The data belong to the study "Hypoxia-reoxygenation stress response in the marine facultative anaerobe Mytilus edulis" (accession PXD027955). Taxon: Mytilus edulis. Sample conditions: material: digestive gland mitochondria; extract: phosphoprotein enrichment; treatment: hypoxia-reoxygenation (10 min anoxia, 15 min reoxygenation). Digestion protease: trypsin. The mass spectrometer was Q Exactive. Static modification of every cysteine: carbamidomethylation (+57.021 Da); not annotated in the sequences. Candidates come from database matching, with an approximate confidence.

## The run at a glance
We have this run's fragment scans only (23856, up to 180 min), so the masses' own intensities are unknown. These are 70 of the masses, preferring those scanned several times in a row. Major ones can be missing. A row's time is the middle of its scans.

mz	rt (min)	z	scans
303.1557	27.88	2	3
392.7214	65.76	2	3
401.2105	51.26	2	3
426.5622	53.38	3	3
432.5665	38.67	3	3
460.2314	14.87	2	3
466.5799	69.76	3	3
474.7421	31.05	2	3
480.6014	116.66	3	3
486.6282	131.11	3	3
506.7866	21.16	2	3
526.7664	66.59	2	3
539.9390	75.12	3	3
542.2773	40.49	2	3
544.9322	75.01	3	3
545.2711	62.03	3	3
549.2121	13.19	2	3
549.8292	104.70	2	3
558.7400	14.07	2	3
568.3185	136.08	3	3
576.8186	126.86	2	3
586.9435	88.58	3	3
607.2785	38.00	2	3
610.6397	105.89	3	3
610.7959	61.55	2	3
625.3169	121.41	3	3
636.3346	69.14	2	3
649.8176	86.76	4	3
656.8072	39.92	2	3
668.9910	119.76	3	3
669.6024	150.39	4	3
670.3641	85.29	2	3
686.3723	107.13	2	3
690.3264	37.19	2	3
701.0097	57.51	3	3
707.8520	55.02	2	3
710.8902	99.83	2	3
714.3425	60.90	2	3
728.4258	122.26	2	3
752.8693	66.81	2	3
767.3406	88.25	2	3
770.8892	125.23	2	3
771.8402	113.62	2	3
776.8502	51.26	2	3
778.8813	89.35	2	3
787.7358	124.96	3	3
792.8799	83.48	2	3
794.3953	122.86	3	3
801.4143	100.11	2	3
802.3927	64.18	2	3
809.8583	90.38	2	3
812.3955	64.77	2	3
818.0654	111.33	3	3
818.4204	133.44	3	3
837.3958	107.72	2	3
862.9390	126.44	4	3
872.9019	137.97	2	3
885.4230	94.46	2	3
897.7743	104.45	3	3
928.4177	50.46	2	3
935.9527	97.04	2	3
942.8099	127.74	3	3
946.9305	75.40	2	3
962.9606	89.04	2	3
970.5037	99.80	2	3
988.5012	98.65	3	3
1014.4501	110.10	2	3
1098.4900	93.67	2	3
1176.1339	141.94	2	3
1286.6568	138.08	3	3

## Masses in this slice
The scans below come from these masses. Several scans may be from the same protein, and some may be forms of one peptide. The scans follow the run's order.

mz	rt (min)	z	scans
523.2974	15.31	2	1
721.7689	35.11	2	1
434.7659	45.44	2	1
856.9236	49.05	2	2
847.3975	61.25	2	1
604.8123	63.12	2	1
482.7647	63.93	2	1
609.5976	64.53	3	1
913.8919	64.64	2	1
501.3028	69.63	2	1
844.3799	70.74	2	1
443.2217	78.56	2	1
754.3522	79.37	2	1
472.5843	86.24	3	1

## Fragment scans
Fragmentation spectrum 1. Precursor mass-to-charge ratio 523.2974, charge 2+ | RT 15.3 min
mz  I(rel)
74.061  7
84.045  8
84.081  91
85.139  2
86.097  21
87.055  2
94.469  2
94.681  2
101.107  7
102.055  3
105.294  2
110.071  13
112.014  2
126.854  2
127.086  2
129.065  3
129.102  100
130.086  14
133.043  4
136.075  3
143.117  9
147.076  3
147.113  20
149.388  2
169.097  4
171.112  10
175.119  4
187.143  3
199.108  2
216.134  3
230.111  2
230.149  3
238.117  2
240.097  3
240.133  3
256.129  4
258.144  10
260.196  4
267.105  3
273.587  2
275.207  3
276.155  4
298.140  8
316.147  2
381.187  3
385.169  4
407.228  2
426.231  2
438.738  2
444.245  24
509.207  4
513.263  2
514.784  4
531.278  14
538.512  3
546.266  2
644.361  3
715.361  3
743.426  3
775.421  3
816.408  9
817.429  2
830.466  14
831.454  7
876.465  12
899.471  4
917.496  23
Putative peptide: KSSVLSPAEK
Match confidence: very strong
Labelled peaks: y1 = 147.113, y2 = 276.155, y4 = 444.245, y5 = 531.278, y6 = 644.361, y7 = 743.426, y8 = 830.466, y9 = 917.496, b2 = 216.134, b9 = 899.471, y1-H2O = 129.102, y1-NH3 = 130.086, y2-H2O = 258.144, y4-H2O = 426.231, y5-H2O = 513.263, y8-NH3++ = 407.228, b2-NH3 = 199.108, a1 = 101.107, precursor-NH3++ = 514.784, SPA-H2O internal = 238.117, SPA internal = 256.129, PAE internal = 298.140, SPAE internal = 385.169, imm(E-H2O) = 84.045, imm(K-NH3) = 84.081, imm(L/I) = 86.097, imm(E) = 102.055

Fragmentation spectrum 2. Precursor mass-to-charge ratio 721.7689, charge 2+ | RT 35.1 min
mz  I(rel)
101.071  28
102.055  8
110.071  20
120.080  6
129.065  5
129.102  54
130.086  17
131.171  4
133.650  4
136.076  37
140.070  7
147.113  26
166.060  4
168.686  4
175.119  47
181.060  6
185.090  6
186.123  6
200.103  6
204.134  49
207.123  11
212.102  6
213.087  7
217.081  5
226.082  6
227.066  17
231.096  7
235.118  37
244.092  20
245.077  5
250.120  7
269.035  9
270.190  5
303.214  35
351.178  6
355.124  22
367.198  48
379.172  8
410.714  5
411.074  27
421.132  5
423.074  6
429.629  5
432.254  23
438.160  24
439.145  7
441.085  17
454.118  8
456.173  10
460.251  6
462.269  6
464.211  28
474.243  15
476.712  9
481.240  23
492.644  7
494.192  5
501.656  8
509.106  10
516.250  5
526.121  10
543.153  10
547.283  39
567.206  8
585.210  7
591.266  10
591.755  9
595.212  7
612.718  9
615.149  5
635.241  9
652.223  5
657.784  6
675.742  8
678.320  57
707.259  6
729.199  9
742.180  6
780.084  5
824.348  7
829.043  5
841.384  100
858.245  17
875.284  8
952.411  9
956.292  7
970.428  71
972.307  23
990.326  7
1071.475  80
Putative peptide: no reliable match
Part of the spectrum fits: EDQTEYMDEKR, 2+, precursor 722.31. Ions: y1 = 175.119, b2 = 245.077, y2 = 303.214, y3 = 432.254, y4 = 547.283, y5 = 678.320, y6 = 841.384, y7 = 970.428, y8 = 1071.475

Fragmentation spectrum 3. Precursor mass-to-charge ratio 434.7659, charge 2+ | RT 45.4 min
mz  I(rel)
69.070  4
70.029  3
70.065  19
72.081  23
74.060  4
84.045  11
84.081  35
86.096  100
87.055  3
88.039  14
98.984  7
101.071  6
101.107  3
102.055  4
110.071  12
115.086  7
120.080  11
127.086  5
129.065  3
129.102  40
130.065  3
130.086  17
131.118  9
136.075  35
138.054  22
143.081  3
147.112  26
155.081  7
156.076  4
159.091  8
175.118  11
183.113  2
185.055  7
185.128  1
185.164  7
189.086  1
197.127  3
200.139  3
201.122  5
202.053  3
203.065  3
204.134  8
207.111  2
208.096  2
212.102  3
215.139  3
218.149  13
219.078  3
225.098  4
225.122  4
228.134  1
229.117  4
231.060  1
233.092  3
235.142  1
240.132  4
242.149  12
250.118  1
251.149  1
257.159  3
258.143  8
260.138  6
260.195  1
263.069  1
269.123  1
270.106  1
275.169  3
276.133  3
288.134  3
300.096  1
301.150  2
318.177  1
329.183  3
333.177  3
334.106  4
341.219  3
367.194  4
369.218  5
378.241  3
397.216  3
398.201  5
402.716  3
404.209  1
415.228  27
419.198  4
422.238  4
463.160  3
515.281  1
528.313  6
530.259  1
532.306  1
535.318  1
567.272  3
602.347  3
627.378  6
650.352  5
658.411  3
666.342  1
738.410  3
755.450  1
Putative peptide: IQVLPNGK
Match confidence: very strong
Labelled peaks: y1 = 147.112, y2 = 204.134, y3 = 318.177, y4 = 415.228, y5 = 528.313, y6 = 627.378, b2 = 242.149, b3 = 341.219, y1-H2O = 129.102, y1-NH3 = 130.086, y3-NH3 = 301.150, y4-H2O = 397.216, y4-NH3 = 398.201, y7-NH3 = 738.410, b2-NH3 = 225.122, PNG internal = 269.123, imm(P) = 70.065, imm(V) = 72.081, imm(Q-NH3) = 84.045, imm(K-NH3) = 84.081, imm(L/I) = 86.096, imm(N) = 87.055, imm(Q) = 101.071, imm(K) = 101.107
Looks chimeric with: AM[Oxidation]DLFQK, 2+, precursor 434.71. Ions: b2 = 219.078, y2 = 275.169, b3 = 334.106, y3 = 422.238, y4 = 535.318, y5 = 650.352

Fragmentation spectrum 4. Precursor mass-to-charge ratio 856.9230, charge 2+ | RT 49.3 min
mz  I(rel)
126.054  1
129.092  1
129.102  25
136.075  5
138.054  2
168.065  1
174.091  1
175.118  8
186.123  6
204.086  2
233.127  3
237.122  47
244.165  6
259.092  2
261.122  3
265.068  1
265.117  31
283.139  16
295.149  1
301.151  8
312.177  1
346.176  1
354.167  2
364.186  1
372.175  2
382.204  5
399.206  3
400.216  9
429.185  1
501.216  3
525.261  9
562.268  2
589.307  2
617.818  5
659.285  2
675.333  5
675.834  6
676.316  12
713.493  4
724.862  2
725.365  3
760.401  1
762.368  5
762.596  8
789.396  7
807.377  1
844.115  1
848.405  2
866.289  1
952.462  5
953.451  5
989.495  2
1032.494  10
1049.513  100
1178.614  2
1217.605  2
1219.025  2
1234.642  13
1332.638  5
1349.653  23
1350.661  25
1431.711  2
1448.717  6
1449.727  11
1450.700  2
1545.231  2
Putative peptide: no reliable match

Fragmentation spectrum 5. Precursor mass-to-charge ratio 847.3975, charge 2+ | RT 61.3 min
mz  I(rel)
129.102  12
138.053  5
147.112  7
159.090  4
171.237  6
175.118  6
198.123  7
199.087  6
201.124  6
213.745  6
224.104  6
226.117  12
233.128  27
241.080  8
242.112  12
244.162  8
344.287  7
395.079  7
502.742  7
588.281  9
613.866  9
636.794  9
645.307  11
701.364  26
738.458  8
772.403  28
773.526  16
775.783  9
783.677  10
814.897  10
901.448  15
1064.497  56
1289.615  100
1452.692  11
Putative peptide: SGPYPQYEAINGQNR
Match confidence: very strong
Labelled peaks: y1 = 175.118, y5 = 588.281, y6 = 701.364, y7 = 772.403, y8 = 901.448, y9 = 1064.497, y11 = 1289.615, y11++ = 645.307, y12 = 1452.692, b3 = 242.112, y11-NH3++ = 636.794, b3-H2O = 224.104, PQ-CO internal = 198.123, PQ internal = 226.117

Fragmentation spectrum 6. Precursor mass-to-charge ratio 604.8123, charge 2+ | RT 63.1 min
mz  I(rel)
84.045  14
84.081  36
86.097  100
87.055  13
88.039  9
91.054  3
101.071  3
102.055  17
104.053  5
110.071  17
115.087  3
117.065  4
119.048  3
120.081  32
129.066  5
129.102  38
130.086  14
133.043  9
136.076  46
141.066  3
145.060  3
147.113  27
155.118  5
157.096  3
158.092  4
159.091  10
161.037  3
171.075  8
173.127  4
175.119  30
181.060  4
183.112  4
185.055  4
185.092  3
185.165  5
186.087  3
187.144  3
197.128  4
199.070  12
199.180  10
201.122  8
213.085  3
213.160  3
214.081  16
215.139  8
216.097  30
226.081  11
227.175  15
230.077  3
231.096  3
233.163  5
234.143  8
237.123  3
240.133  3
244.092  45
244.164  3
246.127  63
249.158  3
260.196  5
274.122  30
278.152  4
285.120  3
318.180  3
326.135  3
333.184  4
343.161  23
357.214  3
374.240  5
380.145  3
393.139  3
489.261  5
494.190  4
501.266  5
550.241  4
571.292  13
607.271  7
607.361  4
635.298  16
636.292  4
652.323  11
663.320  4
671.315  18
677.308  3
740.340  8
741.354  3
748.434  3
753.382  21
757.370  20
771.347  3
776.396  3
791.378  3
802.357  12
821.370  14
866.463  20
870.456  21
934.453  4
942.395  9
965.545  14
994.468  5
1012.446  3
Putative peptide: NEVITYDNIK
Match confidence: very strong
Labelled peaks: y1 = 147.113, y2 = 260.196, y3 = 374.240, y4 = 489.261, y5 = 652.323, y6 = 753.382, y7 = 866.463, b2 = 244.092, b3 = 343.161, y1-H2O = 129.102, y1-NH3 = 130.086, y3-NH3 = 357.214, y5-NH3 = 635.298, b2-H2O = 226.081, b3-NH3 = 326.135, a1 = 87.055, a2 = 216.097, TYD internal = 380.145, YDN internal = 393.139, TYDN internal = 494.190, imm(E-H2O) = 84.045, imm(K-NH3) = 84.081, imm(L/I) = 86.097, imm(D) = 88.039, imm(E) = 102.055, imm(Y) = 136.076

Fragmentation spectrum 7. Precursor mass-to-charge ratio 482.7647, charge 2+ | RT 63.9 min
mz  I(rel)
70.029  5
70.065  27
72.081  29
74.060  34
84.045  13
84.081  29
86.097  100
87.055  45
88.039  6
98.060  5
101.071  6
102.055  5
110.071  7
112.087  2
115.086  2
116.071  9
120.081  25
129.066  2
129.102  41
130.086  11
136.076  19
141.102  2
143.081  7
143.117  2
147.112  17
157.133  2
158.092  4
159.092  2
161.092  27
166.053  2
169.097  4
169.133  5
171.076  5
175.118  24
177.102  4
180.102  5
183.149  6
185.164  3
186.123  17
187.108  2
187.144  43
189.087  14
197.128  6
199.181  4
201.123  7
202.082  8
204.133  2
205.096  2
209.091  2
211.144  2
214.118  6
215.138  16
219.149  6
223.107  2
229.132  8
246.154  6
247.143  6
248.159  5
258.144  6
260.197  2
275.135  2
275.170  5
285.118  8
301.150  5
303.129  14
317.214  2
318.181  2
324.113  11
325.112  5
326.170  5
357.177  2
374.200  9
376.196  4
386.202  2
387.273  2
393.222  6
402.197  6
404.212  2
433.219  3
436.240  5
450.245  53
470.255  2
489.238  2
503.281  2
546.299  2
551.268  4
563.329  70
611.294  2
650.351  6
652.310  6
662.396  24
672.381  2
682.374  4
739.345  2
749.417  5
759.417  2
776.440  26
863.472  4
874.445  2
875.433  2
Putative peptide: TSNVLGFAR
Match confidence: very strong
Labelled peaks: y1 = 175.118, y2 = 246.154, y3 = 393.222, y4 = 450.245, y5 = 563.329, y6 = 662.396, y7 = 776.440, y8 = 863.472, b2 = 189.087, b3 = 303.129, b4 = 402.197, y1-NH3 = 158.092, y2-NH3 = 229.132, y3-NH3 = 376.196, y4-NH3 = 433.219, y5-NH3 = 546.299, y7-NH3 = 759.417, b2-H2O = 171.076, b3-H2O = 285.118, a1 = 74.060, a2 = 161.092, a3 = 275.135, a4 = 374.200, GF-CO internal = 177.102, NV-CO internal = 186.123, SN internal = 202.082, GF internal = 205.096, NV internal = 214.118, SNV internal = 301.150, LGF internal = 318.181, imm(V) = 72.081, imm(L/I) = 86.097, imm(N) = 87.055, imm(R-NH3) = 112.087, imm(F) = 120.081

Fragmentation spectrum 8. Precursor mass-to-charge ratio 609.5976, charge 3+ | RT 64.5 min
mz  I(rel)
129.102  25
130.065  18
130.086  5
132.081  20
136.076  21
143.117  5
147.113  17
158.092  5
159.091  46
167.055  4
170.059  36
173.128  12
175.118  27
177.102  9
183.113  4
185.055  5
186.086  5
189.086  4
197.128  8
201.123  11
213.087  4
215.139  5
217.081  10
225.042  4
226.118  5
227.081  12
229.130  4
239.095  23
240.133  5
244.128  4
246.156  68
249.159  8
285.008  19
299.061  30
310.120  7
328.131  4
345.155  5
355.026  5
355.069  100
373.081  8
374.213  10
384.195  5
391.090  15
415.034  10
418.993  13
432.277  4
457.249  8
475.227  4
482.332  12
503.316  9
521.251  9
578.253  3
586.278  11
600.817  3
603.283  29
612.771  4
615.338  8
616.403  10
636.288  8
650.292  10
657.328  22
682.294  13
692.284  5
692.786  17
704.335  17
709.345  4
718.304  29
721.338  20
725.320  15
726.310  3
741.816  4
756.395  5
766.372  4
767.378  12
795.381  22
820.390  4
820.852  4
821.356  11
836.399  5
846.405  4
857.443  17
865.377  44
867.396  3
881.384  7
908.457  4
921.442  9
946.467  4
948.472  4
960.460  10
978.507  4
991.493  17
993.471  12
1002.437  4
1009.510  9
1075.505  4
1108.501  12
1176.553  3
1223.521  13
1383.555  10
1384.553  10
Putative peptide: WGTVCDDKFDQNDAR
Match confidence: very strong
Labelled peaks: y1 = 175.118, y2 = 246.156, y4 = 475.227, y5 = 603.283, y6 = 718.304, y7 = 865.377, y8 = 993.471, y9 = 1108.501, y10 = 1223.521, y11 = 1383.555, y11++ = 692.284, y12++ = 741.816, y14++ = 820.852, b3 = 345.155, y1-NH3 = 158.092, y2-NH3 = 229.130, CDD internal = 391.090, imm(W) = 159.091, y11 isotope = 1384.553
Looks chimeric with: LSSHPCIITVAEM[Oxidation]GAAR, 3+, precursor 610.31. Ions: b2 = 201.123, y4 = 374.213, y5 = 521.251, y6 = 650.292, b6 = 682.294, b7 = 795.381, y9 = 921.442, b9 = 1009.510

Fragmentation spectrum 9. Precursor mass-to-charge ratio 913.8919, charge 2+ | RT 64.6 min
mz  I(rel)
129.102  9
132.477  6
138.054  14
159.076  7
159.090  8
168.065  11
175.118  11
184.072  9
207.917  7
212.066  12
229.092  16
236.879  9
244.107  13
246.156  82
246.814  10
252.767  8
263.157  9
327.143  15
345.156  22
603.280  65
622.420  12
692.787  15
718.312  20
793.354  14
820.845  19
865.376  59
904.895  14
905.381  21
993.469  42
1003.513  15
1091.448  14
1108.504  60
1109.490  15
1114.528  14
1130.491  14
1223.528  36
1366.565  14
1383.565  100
Same neutral mass as scan 8, in a different charge state and at about the same time. Shared peaks include scan 8's y5, y6, y7, y8, y9, y10, y11 and y14++.
Putative peptide: WGTVCDDKFDQNDAR
Match confidence: very strong
Labelled peaks: y1 = 175.118, y2 = 246.156, y5 = 603.280, y6 = 718.312, y7 = 865.376, y8 = 993.469, y9 = 1108.504, y10 = 1223.528, y11 = 1383.565, y14++ = 820.845, b2 = 244.107, b3 = 345.156, b9 = 1109.490, b3-H2O = 327.143, b9-H2O = 1091.448, precursor-H2O++ = 904.895, precursor-NH3++ = 905.381, GT internal = 159.076, imm(W) = 159.090

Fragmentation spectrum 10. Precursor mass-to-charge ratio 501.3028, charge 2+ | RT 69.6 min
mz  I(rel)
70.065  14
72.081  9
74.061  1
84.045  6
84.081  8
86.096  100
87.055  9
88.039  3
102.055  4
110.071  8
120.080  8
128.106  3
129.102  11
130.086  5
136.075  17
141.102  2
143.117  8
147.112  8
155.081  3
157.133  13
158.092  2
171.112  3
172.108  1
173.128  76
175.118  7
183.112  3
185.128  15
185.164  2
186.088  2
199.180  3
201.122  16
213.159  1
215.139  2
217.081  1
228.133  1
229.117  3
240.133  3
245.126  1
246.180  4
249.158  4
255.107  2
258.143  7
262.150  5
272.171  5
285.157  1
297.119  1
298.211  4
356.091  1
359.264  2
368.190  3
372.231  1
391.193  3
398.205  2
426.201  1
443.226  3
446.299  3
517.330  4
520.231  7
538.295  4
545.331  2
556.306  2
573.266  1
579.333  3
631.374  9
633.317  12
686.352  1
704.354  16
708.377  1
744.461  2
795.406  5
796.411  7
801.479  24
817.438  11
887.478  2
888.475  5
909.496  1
Putative peptide: SLGLNASLVK
Match confidence: very strong
Labelled peaks: y1 = 147.112, y2 = 246.180, y3 = 359.264, y4 = 446.299, y5 = 517.330, y6 = 631.374, y7 = 744.461, y8 = 801.479, b2 = 201.122, b3 = 258.143, b6 = 556.306, y1-H2O = 129.102, y1-NH3 = 130.086, b2-H2O = 183.112, b3-H2O = 240.133, b6-H2O = 538.295, a2 = 173.128, LG-CO internal = 143.117, NA-CO internal = 158.092, LG internal = 171.112, LV-CO internal = 185.164, NA internal = 186.088, LV internal = 213.159, LN internal = 228.133, GLN internal = 285.157, imm(V) = 72.081, imm(K-NH3) = 84.081, imm(L/I) = 86.096, imm(N) = 87.055

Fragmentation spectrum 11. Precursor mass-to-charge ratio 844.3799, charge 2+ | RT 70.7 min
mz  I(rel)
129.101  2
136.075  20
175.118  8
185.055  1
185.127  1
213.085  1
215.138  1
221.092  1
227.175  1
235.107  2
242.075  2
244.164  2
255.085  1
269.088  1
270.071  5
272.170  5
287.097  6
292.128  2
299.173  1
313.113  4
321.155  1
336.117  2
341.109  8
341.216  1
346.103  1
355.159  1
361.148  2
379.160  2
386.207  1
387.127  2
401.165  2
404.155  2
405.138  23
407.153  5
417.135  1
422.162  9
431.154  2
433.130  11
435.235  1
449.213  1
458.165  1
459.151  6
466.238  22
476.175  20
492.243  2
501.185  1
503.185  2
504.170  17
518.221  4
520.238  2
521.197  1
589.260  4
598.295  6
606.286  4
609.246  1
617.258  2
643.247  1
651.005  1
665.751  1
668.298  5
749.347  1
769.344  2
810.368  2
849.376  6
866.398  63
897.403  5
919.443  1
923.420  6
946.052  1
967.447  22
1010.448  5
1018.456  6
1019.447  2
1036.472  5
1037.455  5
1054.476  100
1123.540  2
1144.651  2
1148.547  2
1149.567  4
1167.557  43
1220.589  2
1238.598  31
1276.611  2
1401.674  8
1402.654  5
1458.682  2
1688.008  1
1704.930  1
Putative peptide: unidentified

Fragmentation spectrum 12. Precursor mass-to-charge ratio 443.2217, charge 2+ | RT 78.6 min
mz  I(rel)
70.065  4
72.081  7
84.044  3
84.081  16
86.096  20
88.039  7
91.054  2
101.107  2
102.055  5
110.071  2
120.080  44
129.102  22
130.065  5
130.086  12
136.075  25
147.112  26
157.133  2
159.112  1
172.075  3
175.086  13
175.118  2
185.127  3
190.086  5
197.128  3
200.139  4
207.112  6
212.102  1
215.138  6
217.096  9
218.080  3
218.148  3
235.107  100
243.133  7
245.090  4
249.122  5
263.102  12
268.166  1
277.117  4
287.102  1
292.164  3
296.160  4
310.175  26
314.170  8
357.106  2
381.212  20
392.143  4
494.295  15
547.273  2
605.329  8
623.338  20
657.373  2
Putative peptide: unassigned

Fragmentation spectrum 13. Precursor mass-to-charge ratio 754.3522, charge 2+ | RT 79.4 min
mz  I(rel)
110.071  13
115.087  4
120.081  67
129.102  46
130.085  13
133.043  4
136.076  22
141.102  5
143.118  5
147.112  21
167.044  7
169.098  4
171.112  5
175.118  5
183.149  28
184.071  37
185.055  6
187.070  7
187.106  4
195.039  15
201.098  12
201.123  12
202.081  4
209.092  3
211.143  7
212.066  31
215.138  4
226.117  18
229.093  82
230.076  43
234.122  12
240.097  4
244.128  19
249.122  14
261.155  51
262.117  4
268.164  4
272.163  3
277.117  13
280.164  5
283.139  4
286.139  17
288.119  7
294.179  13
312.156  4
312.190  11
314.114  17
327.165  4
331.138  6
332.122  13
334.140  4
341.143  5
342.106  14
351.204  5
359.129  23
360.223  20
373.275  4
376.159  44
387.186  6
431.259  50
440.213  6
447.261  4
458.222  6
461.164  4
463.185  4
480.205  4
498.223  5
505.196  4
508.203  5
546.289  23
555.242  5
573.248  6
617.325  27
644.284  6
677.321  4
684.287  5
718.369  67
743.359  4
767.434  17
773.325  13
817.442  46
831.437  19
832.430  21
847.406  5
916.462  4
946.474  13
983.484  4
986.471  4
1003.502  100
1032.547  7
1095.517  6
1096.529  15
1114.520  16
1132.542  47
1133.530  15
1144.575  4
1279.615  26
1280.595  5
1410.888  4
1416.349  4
Putative peptide: unidentified

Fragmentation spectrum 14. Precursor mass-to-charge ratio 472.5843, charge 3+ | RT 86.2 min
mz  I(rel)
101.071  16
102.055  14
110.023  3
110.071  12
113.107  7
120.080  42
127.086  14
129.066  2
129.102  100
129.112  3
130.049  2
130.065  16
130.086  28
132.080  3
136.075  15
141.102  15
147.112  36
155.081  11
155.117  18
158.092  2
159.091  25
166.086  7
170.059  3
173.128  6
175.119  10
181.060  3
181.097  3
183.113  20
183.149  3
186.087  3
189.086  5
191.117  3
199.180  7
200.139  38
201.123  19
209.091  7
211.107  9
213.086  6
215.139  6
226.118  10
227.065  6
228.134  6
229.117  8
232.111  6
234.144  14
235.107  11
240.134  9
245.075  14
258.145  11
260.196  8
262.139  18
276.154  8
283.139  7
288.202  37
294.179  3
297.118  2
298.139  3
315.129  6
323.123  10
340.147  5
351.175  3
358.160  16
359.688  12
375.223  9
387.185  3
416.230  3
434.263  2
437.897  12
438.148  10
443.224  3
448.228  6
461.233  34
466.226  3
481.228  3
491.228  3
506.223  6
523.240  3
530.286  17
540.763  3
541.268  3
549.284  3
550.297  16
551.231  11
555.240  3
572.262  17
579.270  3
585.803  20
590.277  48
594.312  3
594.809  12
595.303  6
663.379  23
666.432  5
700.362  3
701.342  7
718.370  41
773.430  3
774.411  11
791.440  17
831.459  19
Putative peptide: NLEDLIKEGQEK
Match confidence: very strong
Labelled peaks: y1 = 147.112, y2 = 276.154, y4 = 461.233, y5 = 590.277, y6 = 718.370, y6++ = 359.688, y7 = 831.459, y7++ = 416.230, y9++ = 530.286, y10++ = 594.809, b2 = 228.134, y1-H2O = 129.102, y1-NH3 = 130.086, y2-H2O = 258.145, y3-NH3 = 387.185, y4-H2O = 443.224, y5-H2O = 572.262, y6-H2O = 700.362, y6-NH3 = 701.342, y6-NH3++ = 351.175, y10-H2O++ = 585.803, b2-NH3 = 211.107, b3-NH3 = 340.147, a2 = 200.139, EGQ-H2O internal = 297.118, EGQ internal = 315.129, LED internal = 358.160, imm(Q) = 101.071, imm(E) = 102.055

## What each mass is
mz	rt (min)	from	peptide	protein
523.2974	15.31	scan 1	KSSVLSPAEK	SPG7 (A0A8S3SYF0)
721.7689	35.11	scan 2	unlabelled	-
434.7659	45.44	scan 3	IQVLPNGK	SPG7 (A0A8S3SYF0)
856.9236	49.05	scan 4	unlabelled	-
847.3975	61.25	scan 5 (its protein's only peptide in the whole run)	SGPYPQYEAINGQNR	FAM126 (A0A8S3U5U8) (rests on one peptide)
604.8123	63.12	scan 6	NEVITYDNIK	SPG7 (A0A8S3SYF0)
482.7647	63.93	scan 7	TSNVLGFAR	SPG7 (A0A8S3SYF0)
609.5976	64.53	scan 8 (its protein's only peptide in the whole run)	WGTVCDDKFDQNDAR	DMBT1 (A0A8S3U441) (rests on one peptide)
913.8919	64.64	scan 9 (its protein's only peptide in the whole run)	WGTVCDDKFDQNDAR	DMBT1 (A0A8S3U441) (rests on one peptide)
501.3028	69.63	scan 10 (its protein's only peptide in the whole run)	SLGLNASLVK	peptidyl-tRNA hydrolase (A0A8S3QSN6) (rests on one peptide)
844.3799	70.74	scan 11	unlabelled	-
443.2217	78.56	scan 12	unlabelled	-
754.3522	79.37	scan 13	unlabelled	-
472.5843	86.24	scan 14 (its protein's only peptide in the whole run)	NLEDLIKEGQEK	Large ribosomal subunit protein P2 (A0A8S3T991) (rests on one peptide)

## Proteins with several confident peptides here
- Scans 1, 3, 6 and 7: 4 peptides of SPG7 (MEDL_35128, A0A8S3SYF0). These scans cover residues 150-157, 529-538, 570-578 and 702-711 of its 749 residues.